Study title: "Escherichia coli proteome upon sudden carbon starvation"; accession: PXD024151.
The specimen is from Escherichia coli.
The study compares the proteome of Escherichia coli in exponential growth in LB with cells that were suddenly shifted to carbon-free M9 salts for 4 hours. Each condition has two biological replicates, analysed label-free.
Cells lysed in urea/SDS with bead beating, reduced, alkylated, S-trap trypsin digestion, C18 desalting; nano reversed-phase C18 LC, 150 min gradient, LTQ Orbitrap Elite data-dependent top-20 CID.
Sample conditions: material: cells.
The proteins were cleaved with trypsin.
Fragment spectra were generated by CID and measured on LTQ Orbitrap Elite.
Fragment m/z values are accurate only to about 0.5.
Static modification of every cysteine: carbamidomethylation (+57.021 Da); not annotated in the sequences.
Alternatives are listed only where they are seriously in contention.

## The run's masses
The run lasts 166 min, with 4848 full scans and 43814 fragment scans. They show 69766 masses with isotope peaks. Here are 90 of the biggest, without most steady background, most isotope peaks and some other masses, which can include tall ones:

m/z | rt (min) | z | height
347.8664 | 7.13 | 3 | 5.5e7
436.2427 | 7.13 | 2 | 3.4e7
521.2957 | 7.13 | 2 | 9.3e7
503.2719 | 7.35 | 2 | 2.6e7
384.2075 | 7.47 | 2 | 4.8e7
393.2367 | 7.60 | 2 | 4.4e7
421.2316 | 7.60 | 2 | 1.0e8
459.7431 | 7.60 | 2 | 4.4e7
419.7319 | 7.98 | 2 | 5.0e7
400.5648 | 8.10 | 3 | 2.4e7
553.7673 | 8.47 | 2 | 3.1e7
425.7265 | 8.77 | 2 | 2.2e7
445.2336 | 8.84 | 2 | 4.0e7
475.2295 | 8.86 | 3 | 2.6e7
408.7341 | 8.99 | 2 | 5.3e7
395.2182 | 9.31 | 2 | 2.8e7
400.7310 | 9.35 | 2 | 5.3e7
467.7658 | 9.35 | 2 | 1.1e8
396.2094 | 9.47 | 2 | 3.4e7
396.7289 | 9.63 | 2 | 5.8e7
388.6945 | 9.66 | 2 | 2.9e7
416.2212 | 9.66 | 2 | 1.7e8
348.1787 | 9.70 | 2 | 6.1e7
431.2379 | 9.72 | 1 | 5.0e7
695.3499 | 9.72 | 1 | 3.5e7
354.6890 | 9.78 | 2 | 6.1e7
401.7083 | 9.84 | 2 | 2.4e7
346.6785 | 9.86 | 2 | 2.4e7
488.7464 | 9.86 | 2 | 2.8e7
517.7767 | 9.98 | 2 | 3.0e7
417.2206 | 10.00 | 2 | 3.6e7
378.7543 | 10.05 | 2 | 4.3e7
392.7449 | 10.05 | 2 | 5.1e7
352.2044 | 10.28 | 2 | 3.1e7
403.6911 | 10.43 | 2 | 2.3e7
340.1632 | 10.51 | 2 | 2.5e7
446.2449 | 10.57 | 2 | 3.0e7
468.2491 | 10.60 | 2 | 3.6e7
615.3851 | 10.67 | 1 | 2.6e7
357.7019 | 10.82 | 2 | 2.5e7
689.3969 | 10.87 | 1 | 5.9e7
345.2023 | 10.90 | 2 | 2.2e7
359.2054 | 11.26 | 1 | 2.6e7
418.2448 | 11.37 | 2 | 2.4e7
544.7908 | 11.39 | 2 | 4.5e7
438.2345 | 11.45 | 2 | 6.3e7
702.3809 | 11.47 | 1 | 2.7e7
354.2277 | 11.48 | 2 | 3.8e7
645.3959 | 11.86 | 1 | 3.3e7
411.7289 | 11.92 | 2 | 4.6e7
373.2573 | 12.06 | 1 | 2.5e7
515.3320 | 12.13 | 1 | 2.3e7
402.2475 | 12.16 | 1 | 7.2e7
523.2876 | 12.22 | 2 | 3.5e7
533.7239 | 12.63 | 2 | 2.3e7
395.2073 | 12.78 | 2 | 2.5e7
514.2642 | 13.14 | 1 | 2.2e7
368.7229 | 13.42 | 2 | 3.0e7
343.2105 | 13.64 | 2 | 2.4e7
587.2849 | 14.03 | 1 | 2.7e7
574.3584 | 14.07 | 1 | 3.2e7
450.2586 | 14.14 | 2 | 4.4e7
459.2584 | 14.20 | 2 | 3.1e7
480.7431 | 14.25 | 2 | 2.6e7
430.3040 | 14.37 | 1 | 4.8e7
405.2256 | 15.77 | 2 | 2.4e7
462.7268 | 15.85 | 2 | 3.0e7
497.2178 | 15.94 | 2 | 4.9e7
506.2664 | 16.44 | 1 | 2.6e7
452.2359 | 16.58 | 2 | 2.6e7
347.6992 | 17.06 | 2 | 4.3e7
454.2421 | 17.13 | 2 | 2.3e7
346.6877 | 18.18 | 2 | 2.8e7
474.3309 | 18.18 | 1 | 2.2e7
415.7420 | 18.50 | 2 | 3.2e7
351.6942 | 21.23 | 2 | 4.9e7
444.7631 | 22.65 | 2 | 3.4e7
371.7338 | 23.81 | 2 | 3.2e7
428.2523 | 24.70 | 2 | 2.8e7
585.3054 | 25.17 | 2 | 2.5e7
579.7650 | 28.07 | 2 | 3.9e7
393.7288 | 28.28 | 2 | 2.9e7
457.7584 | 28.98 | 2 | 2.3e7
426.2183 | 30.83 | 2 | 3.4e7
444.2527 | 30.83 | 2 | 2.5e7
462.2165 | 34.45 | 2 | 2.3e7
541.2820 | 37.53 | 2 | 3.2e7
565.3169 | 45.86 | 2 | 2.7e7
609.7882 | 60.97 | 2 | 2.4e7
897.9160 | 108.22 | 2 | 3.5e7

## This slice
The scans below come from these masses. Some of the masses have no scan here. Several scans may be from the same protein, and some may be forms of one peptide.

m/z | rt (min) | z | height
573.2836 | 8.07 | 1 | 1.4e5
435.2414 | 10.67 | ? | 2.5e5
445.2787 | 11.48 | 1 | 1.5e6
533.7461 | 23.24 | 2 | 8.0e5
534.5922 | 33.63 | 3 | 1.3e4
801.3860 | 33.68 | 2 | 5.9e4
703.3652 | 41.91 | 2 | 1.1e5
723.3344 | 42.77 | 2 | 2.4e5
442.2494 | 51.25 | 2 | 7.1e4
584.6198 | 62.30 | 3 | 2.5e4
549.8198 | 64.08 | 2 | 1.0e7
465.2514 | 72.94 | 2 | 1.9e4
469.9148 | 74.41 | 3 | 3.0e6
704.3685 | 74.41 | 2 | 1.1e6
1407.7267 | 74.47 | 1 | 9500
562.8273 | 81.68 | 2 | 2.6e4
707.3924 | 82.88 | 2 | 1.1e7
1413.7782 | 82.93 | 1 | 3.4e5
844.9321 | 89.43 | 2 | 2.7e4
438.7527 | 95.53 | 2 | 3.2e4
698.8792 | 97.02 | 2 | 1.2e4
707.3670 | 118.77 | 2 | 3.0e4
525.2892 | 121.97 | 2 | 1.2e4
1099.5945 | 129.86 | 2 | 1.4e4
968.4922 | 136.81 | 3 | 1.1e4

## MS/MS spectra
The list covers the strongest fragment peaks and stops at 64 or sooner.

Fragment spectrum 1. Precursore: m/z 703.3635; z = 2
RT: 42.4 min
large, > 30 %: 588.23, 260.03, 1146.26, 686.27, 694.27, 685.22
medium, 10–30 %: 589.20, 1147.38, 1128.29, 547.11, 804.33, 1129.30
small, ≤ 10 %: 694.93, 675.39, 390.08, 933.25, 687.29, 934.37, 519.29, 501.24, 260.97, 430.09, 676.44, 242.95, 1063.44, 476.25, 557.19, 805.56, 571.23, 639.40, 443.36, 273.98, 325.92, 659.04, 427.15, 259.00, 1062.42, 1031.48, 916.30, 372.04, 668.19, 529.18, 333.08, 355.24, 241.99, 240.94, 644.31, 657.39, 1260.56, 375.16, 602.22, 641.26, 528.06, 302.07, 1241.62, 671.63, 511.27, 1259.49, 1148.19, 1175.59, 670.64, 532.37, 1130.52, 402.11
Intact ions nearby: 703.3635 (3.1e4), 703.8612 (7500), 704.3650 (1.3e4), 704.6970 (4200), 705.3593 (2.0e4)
Assigned peaks: y2 260.03, y3 375.16, y4 476.25, y5 547.11, y6 675.39, y7 804.33, y8 933.25, y9 1062.42, y10 1175.59, y10(2+) 588.23, b5 602.22, b9 1031.48, b10 1146.26, y2-H2O 241.99, y2-NH3 242.95, y5-H2O 529.18, y6-H2O 657.39, y8-NH3 916.30, b3-H2O 325.92, b10-H2O 1128.29, prec-H2O(2+) 694.27, b10 isotope 1147.38
Match: ETLEEEKATDIK
Estimated confidence: 0.99

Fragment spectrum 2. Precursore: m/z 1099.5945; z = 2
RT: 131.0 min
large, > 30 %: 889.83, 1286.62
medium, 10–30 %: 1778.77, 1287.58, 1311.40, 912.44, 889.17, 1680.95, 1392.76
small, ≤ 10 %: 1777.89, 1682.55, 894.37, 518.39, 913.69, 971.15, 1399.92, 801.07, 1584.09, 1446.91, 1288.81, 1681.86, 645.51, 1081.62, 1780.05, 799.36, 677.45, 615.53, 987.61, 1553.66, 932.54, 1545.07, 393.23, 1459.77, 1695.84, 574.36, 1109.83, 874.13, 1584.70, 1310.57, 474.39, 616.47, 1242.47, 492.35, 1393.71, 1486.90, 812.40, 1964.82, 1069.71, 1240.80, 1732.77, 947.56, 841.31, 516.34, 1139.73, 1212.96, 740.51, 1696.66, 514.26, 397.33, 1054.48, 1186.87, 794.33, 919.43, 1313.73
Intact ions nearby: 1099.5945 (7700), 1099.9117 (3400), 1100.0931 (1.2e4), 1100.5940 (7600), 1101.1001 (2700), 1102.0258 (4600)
Assigned peaks: y6 574.36, y7 645.51, y10 932.54, y14 1286.62, y15 1399.92, y16 1486.90, y17 1584.09, y18 1680.95, y19 1777.89, y19(2+) 889.83, y20(2+) 971.15, b5 518.39, b6 615.53, b8 799.36, b9 912.44, b16 1553.66, b18 1695.84, b9-H2O 894.37, a4 393.23, y14 isotope 1287.58, y18 isotope 1681.86, b18 isotope 1696.66
Match: SGLYPPPSLPSGLGTEAAGIVSK
Estimated confidence: 0.99

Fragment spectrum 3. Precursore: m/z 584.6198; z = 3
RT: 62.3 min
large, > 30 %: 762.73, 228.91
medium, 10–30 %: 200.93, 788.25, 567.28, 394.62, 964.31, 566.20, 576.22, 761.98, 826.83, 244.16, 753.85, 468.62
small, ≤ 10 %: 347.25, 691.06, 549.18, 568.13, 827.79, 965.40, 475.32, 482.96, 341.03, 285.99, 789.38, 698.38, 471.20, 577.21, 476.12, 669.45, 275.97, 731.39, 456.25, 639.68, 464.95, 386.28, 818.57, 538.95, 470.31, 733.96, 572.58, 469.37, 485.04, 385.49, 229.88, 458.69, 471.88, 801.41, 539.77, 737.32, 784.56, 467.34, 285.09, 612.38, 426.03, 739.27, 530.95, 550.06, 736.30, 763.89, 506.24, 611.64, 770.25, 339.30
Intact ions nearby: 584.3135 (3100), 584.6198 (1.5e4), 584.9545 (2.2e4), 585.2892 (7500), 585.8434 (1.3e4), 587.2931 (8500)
Assigned peaks: y2 275.97, y3 347.25, y5 576.22, y6 691.06, y7 788.25, y7(2+) 394.62, y10(2+) 611.64, y12(2+) 733.96, y13(2+) 762.73, y14(2+) 826.83, b2 228.91, b3 285.99, b7 801.41, b8 964.31, a2 200.93, y13-NH3(2+) or y13-H2O(2+) 753.85, y5 isotope 577.21, b8 isotope 965.40
Match: VEGMLRDYPDTQATR
Estimated confidence: 0.99

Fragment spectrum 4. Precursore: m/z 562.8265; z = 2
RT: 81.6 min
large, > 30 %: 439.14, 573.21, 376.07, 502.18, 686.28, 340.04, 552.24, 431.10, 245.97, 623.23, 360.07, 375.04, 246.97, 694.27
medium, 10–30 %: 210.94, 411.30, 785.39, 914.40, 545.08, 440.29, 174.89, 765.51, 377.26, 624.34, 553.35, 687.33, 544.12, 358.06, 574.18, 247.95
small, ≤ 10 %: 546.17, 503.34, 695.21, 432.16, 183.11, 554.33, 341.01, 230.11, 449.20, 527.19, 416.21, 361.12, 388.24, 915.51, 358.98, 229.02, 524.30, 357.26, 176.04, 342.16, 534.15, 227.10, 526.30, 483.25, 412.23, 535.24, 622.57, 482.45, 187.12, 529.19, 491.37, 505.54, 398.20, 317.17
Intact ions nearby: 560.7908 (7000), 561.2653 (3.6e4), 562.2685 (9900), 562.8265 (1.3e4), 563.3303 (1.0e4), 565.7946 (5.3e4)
Assigned peaks: y1 174.89, y2 245.97, y3 360.07, y4 431.10, y5 502.18, y6 573.21, y7 686.28, y8 785.39, y9 914.40, b2 210.94, b3 340.04, b4 439.14, b5 552.24, b6 623.23, b7 694.27, y2-NH3 229.02, b5-H2O 534.15, a2 183.11, y3 isotope 361.12, y4 isotope 432.16, b4 isotope 440.29, y5 isotope 503.34, b5 isotope 553.35, y6 isotope 574.18, b6 isotope 624.34, y7 isotope 687.33, b7 isotope 695.21, y9 isotope 915.51
Match: [+26.0157]-LAEVLAAANAR
Estimated confidence: 0.90

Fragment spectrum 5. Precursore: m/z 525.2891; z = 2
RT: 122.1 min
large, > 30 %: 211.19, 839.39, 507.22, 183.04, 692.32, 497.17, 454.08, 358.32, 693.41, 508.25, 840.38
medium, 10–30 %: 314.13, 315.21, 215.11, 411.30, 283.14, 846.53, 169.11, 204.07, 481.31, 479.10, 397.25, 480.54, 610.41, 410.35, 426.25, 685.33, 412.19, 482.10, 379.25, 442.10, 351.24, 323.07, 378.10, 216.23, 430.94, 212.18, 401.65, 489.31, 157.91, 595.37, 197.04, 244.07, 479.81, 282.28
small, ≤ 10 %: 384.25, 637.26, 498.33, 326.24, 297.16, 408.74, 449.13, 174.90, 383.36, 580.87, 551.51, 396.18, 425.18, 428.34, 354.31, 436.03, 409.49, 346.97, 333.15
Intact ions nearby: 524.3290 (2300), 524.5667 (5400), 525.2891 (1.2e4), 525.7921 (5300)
Assigned peaks: y2 204.07, y5 595.37, y6 692.32, y7 839.39, b2 211.19, b3 358.32, b7 846.53, a2 183.04, y7 isotope 840.38
Match: PLFPIYDGK
Estimated confidence: 0.98

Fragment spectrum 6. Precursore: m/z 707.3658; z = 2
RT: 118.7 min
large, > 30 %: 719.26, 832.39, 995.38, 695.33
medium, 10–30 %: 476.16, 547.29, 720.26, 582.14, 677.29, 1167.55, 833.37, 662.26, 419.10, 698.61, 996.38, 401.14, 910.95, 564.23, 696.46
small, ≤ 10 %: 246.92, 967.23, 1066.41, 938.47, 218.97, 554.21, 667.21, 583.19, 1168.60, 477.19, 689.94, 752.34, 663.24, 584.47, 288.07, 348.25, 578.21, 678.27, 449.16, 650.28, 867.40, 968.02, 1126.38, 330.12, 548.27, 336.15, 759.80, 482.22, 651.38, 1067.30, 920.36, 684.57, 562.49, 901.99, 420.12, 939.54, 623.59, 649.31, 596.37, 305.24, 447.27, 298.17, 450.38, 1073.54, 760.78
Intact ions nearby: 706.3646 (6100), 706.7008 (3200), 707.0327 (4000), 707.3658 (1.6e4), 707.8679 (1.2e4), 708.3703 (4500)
Assigned peaks: y2 288.07, y4 476.16, y5 547.29, y6 662.26, y7 719.26, y8 832.39, y9 995.38, y10 1066.41, y11 1167.55, b2 246.92, b5 582.14, b6 695.33, b7 752.34, b8 867.40, b9 938.47, b11 1126.38, b3-H2O 330.12, b5-H2O 564.23, b6-H2O 677.29, b9-H2O 920.36, a2 218.97, a5 554.21, b4-H2O or y3-H2O 401.14, y3 or b4 419.10, y4 isotope 477.19, y5 isotope 548.27, b5 isotope 583.19, y6 isotope 663.24, b6-H2O isotope 678.27, b6 isotope 696.46, y7 isotope 720.26, y8 isotope 833.37, b9 isotope 939.54, y9 isotope 996.38, y10 isotope 1067.30, y11 isotope 1168.60
Match: FVTAYLGDAGMLR
Estimated confidence: 0.99

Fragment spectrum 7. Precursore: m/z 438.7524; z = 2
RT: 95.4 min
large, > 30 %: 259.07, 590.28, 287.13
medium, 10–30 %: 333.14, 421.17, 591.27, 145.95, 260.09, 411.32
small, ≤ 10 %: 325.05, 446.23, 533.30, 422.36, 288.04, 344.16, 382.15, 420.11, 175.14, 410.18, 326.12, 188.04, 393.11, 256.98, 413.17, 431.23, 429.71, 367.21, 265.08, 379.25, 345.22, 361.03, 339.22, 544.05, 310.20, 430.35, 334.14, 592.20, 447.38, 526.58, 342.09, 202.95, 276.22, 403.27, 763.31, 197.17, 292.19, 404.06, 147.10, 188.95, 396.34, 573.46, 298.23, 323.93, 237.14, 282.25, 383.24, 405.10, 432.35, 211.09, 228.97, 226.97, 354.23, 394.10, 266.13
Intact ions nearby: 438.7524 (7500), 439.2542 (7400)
Assigned peaks: none made
Match: unidentified

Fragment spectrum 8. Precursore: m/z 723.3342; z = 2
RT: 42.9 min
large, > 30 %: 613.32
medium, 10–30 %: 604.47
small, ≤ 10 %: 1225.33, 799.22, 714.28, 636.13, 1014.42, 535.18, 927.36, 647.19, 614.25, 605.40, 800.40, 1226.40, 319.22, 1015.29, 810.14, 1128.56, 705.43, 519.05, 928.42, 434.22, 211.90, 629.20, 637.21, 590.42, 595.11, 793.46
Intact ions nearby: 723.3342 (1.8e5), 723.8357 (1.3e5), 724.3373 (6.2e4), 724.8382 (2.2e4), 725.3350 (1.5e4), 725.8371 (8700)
Assigned peaks: y4 434.22, y5 535.18, y6 636.13, y7 799.22, y8 927.36, y9 1014.42, y11 1225.33, y11(2+) 613.32, b6 647.19, y11-H2O(2+) 604.47, b6-H2O 629.20, prec-H2O(2+) 714.28, y6 isotope 637.21, y7 isotope 800.40, y8 isotope 928.42, y9 isotope 1015.29, y11 isotope 1226.40
Match: GYPNSQYTTDATK
Estimated confidence: 0.99

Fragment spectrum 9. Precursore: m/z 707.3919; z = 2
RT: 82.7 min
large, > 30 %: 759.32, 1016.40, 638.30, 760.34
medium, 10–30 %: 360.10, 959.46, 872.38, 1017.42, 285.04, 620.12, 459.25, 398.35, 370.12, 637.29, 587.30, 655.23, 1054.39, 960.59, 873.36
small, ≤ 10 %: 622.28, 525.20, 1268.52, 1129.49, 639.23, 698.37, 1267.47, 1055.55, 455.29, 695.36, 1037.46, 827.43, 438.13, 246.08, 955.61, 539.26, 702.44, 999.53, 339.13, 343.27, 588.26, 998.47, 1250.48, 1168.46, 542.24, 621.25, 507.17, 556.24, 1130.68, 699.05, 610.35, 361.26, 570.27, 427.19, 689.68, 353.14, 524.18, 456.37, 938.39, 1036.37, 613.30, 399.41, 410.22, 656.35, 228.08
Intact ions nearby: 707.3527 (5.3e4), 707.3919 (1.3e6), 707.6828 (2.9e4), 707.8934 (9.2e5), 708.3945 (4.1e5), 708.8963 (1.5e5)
Assigned peaks: y2 246.08, y3 360.10, y4 459.25, y5 587.30, y7 759.32, y8 872.38, y9 959.46, y10 1016.40, y11 1129.49, y12(2+) 622.28, b3 285.04, b5 455.29, b6 542.24, b7 655.23, b9 827.43, b11 1054.39, b12 1168.46, b13 1267.47, y2-H2O 228.08, y5-NH3 570.27, y10-H2O 998.47, b5-NH3 438.13, b6-H2O 524.18, b6-NH3 525.20, b7-H2O 637.29, b7-NH3 638.30, b8-NH3 695.36, b10-NH3 938.39, b11-H2O 1036.37, b11-NH3 1037.46, b13-NH3 1250.48, a4 370.12, a5 427.19, prec-H2O(2+) 698.37, y3 isotope 361.26, y5 isotope 588.26, b7-NH3 isotope 639.23, b7 isotope 656.35, y7 isotope 760.34, y8 isotope 873.36, y9 isotope 960.59, y10 isotope 1017.42, b11 isotope 1055.55, y11 isotope 1130.68
Match: VANLGSLGDQVNVK
Estimated confidence: 0.99

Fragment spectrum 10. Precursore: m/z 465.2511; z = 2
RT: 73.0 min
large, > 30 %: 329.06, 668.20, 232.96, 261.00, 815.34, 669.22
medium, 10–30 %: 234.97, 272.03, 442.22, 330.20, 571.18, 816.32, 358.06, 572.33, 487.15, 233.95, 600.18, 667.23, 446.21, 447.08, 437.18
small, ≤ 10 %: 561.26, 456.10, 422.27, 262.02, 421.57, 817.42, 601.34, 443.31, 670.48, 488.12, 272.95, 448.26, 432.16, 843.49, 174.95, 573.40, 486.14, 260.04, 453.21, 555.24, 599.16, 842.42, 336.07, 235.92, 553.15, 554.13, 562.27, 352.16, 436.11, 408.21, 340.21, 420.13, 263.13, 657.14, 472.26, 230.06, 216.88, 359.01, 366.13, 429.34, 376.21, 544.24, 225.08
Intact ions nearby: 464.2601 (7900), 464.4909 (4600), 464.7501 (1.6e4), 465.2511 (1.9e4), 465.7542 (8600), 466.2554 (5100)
Assigned peaks: y1 174.95, y2 272.03, y3 329.06, y4 442.22, y5 555.24, b2 261.00, b4 488.12, b3-NH3 358.06, a2 232.96, prec-H2O(2+) 456.10, b3-NH3 isotope 359.01, y4 isotope 443.31
Match: [+42.0106]-MSNLLGPR
Estimated confidence: 0.99

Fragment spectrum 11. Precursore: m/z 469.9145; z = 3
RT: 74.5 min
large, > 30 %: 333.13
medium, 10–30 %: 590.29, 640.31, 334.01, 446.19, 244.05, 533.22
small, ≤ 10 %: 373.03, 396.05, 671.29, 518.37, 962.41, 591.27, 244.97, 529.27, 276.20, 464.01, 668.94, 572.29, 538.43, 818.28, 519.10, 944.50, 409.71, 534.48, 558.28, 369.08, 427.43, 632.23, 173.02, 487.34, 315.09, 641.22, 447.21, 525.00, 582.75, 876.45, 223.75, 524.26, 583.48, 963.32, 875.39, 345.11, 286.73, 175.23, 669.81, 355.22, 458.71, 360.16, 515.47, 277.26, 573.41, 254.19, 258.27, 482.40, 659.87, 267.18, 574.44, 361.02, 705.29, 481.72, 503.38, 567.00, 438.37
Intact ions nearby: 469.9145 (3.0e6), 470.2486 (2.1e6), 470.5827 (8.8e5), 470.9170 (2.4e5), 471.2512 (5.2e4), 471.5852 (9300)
Assigned peaks: y2 276.20, y3 333.13, y4 446.19, y5 533.22, y6 590.29, y7(2+) 369.08, y10(2+) 518.37, y11(2+) 582.75, y12(2+) 640.31, y13(2+) 668.94, b3 244.05, b4 373.03, b6 558.28, b7 671.29, b8 818.28, b8(2+) 409.71, b9 875.39, b10 962.41, b11(2+) 538.43, y3-H2O 315.09, y6-H2O 572.29, b11-H2O(2+) 529.27, y4 isotope 447.21, y6-H2O isotope 573.41, y6 isotope 591.27, b10 isotope 963.32
Match: AGDEGKLFGSIGTR
Estimated confidence: 0.99

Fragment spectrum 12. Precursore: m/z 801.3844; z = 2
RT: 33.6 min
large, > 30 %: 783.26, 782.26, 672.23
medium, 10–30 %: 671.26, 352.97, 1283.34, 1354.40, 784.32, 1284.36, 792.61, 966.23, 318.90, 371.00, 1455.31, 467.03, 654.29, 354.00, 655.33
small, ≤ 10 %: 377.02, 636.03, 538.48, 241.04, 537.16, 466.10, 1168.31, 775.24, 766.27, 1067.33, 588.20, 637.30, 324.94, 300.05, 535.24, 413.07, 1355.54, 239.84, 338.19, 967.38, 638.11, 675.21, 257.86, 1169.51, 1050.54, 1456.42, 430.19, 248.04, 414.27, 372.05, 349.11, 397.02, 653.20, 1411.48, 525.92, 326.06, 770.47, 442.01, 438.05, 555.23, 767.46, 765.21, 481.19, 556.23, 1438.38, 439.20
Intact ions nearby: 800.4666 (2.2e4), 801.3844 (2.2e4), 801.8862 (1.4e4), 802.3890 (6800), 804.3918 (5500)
Assigned peaks: y2 248.04, y3 318.90, y6 636.03, b3 377.02, b5 588.20, b6 675.21, b8 966.23, b9 1067.33, b10 1168.31, b11 1283.34, b12 1354.40, b13 1455.31, b13-NH3 1438.38, a3 349.11, a7 775.24, b8 isotope 967.38, b10 isotope 1169.51, b11 isotope 1284.36, b12 isotope 1355.54, b13 isotope 1456.42
Match: RGYPNSQYTTDATK
Estimated confidence: 0.99

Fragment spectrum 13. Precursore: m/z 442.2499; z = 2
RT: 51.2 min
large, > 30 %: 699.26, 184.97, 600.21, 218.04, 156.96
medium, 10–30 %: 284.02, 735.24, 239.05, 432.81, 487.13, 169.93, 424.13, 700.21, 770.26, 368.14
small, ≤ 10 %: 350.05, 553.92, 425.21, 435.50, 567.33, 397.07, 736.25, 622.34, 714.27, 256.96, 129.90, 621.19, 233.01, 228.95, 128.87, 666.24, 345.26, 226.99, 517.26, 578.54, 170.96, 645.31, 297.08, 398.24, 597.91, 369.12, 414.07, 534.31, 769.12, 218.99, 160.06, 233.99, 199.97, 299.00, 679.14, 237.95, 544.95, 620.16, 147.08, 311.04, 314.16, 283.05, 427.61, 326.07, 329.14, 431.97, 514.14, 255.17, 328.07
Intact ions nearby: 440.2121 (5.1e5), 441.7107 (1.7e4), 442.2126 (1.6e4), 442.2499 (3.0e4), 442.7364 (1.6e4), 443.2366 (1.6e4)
Assigned peaks: y1 147.08, y2 218.04, y5 487.13, y6 600.21, y7 699.26, y7(2+) 350.05, y8 770.26, b2 184.97, b3 284.02, b4 397.07, b7 666.24, a2 156.96, y7 isotope 700.21
Match: LAVLN[-17.0265]GDAK
Estimated confidence: 0.70
Close rivals: none of these (0.30)

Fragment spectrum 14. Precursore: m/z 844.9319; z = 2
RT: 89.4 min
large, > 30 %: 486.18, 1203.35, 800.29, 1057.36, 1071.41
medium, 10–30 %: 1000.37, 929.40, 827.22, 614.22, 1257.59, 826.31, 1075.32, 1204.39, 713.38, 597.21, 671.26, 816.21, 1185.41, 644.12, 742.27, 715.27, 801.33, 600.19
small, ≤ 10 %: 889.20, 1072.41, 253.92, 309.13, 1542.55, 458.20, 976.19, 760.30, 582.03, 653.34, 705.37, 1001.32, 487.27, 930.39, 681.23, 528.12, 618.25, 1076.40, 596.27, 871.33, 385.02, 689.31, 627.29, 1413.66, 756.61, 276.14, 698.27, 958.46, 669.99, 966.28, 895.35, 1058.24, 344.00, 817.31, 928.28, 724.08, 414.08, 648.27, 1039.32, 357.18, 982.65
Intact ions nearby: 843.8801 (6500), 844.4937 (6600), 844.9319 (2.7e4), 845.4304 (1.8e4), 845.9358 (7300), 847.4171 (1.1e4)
Assigned peaks: y2 276.14, y4 486.18, y5 614.22, y6 713.38, y7 800.29, y8 929.40, y9 1000.37, y10 1071.41, y11 1257.59, b6 618.25, b7 689.31, b8 760.30, b9 889.20, b10 976.19, b11 1075.32, b12 1203.35, b14 1413.66, b15 1542.55, y5-H2O 596.27, y5-NH3 597.21, b4-NH3 344.00, b5-H2O 414.08, b6-H2O 600.19, b7-H2O 671.26, b8-H2O 742.27, b9-H2O 871.33, b11-H2O 1057.36, b12-H2O 1185.41, y4 isotope 487.27, y7 isotope 801.33, y8 isotope 930.39, y9 isotope 1001.32, b11-H2O isotope 1058.24, y10 isotope 1072.41, b11 isotope 1076.40, b12 isotope 1204.39
Match: ATTSAWAAESVQPLEK
Estimated confidence: 0.99

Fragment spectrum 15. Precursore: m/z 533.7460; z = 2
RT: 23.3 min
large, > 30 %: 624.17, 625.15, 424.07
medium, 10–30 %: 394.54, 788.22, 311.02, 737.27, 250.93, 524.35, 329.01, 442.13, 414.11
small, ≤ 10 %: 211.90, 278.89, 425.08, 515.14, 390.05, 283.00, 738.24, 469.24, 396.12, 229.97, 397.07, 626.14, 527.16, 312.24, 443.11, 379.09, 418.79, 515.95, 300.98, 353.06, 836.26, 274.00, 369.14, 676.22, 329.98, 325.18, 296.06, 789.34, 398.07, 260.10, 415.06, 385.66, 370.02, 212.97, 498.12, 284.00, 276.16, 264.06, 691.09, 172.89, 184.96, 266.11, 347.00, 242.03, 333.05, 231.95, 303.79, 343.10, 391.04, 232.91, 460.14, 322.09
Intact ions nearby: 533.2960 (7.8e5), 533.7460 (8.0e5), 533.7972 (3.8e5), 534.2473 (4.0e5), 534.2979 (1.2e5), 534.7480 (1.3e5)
Relative to scan 3, this peptide measures about 685.36 Da lighter. The peaks in common include scan 3's y7 and y7(2+). Moved by the same mass: that scan's b8 to 278.89 (b2 here).
Assigned peaks: y7 788.22, y7(2+) 394.54, b2 278.89, a2 250.93, y7 isotope 789.34
Match: DYPDTQATR
Estimated confidence: 0.85
Close rivals: none of these (0.15)

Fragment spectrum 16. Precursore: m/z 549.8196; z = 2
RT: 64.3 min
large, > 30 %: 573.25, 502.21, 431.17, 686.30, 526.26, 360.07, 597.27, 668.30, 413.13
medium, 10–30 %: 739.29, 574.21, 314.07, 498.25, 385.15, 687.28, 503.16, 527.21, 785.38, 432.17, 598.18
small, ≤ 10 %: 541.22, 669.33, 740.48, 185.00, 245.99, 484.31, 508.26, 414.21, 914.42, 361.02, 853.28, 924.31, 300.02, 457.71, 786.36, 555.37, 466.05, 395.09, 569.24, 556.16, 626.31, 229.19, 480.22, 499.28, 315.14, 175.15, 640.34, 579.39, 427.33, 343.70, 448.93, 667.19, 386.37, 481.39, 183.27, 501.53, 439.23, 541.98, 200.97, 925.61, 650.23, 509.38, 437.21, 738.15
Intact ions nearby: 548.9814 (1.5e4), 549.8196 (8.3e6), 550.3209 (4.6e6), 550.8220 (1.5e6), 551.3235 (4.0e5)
Against scan 4, the neutral mass is about 26.01 Da lighter. The peaks in common include that scan's y2, y3, y4, y5, y6, y7, y8 and y9. Moved by the same mass: scan 4's b2 to 185.00, b3 to 314.07, b4 to 413.13, b5 to 526.26, b6 to 597.27.
Assigned peaks: y1 175.15, y2 245.99, y3 360.07, y4 431.17, y5 502.21, y6 573.25, y7 686.30, y7(2+) 343.70, y8 785.38, y9 914.42, y9(2+) 457.71, b2 185.00, b3 314.07, b4 413.13, b5 526.26, b6 597.27, b7 668.30, b8 739.29, b9 853.28, b10 924.31, b4-H2O 395.09, b5-H2O 508.26, b6-H2O 579.39, a4 385.15, a5 498.25, a6 569.24, a7 640.34, y3 isotope 361.02, y4 isotope 432.17, y5 isotope 503.16, b5-H2O isotope 509.38, b5 isotope 527.21, y6 isotope 574.21, b6 isotope 598.18, b7 isotope 669.33, y7 isotope 687.28, b8 isotope 740.48, y8 isotope 786.36
Match: LAEVLAAANAR
Estimated confidence: 0.99

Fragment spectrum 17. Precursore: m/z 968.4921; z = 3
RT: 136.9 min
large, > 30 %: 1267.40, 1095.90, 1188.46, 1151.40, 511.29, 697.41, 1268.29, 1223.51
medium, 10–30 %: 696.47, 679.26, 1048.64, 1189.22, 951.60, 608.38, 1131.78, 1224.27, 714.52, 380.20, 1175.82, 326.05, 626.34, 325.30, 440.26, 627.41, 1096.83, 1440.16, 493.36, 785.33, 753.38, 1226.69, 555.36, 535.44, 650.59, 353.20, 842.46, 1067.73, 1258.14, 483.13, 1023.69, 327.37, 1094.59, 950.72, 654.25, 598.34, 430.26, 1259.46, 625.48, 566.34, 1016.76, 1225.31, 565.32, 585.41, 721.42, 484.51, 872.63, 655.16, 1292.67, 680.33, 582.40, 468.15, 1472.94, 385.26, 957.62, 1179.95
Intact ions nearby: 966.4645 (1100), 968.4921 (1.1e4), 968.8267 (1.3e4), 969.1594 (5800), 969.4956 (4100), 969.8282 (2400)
Assigned peaks: y5 535.44, y7 721.42, y10 1048.64, y19(2+) 1016.76, y21(2+) 1095.90, y23(2+) 1188.46, y24(2+) 1223.51, y25(2+) 1267.40, b8 714.52, b15(2+) 679.26, b4-H2O 353.20, b5-H2O 440.26, b6-H2O 511.29, b7-NH3 626.34, b8-H2O 696.47, b8-NH3 697.41, b9-H2O 753.38, a5 430.26
Match: VGTISANAGTNLGSLEEQLAQKADEMGAK
Estimated confidence: 0.90

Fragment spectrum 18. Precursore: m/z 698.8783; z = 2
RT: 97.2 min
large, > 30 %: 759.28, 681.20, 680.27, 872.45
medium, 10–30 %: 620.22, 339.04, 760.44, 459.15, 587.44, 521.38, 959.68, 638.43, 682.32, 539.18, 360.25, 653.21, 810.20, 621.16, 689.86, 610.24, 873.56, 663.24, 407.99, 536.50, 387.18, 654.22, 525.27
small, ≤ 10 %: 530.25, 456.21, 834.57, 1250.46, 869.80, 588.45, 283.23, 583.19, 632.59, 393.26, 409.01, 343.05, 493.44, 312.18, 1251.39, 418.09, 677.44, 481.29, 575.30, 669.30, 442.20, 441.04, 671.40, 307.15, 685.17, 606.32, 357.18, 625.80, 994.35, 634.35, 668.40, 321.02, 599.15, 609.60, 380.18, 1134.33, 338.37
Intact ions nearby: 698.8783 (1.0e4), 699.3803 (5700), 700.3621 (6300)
Compared with scan 9, the neutral mass is about 17.03 Da lighter. The peaks in common include scan 9's y3, y4, y5, y7, y8 and y9. Shifted by that mass: scan 9's b6 to 525.27, b7 to 638.43, b9 to 810.20, b13 to 1250.46.
Assigned peaks: y3 360.25, y4 459.15, y5 587.44, y7 759.28, y7(2+) 380.18, y8 872.45, y9 959.68, b6 525.27, b7 638.43, b9 810.20, b13 1250.46, y4-NH3 442.20, b7-H2O 620.22, b8-H2O 677.44, prec-H2O(2+) 689.86, y5 isotope 588.45, b7-H2O isotope 621.16, y7 isotope 760.44, y8 isotope 873.56, b13 isotope 1251.39
Match: VAN[-17.0265]LGSLGDQVNVK
Estimated confidence: 0.70
Close rivals: none of these (0.30)

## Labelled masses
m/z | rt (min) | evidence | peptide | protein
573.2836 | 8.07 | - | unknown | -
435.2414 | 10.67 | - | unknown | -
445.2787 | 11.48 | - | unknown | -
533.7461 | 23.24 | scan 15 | DYPDTQATR | bamD
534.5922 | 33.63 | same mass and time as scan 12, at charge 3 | RGYPNSQYTTDATK | bamD
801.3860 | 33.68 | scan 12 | RGYPNSQYTTDATK | bamD
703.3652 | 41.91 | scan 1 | ETLEEEKATDIK | yciF
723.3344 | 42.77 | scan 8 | GYPNSQYTTDATK | bamD
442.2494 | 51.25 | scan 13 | LAVLN[-17.0265]GDAK (uncertain) | yceD, if the peptide is right
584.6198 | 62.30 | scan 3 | VEGMLRDYPDTQATR | bamD
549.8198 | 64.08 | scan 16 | LAEVLAAANAR | rplI
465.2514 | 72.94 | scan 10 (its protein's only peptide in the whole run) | [+42.0106]-MSNLLGPR | hycG (rests on one peptide)
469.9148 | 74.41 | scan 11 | AGDEGKLFGSIGTR | rplI
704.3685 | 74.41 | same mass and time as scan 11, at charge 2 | AGDEGKLFGSIGTR | rplI
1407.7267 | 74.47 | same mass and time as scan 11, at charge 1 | AGDEGKLFGSIGTR | rplI
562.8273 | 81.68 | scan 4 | [+26.0157]-LAEVLAAANAR | rplI
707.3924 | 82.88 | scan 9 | VANLGSLGDQVNVK | rplI
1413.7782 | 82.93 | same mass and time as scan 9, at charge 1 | VANLGSLGDQVNVK | rplI
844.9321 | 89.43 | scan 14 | ATTSAWAAESVQPLEK | eco
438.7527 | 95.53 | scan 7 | unknown | -
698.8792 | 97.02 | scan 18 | VAN[-17.0265]LGSLGDQVNVK (uncertain) | rplI, if the peptide is right
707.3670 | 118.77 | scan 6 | FVTAYLGDAGMLR | eco
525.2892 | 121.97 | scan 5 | PLFPIYDGK | lpxM
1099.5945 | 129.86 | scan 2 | SGLYPPPSLPSGLGTEAAGIVSK | qorA
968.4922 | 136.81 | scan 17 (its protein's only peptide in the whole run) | VGTISANAGTNLGSLEEQLAQKADEMGAK | bhsA (rests on one peptide)

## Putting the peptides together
- Scans 3, 8, 12 and 15: 4 peptides of Outer membrane protein assembly factor BamD (bamD, P0AC04). These scans cover residues 152-165 and 198-212 of its 245 residues.
- Scans 4, 9, 11 and 16: 3 peptides of Large ribosomal subunit protein bL9 (rplI, P0A7R3). These scans cover residues 9-22, 58-68 and 84-97 of its 149 residues. Scan 18 may belong here too.
- Scans 6 and 14: 2 peptides of Ecotin (eco, P23827). These scans cover residues 14-29 and 116-128 of its 162 residues.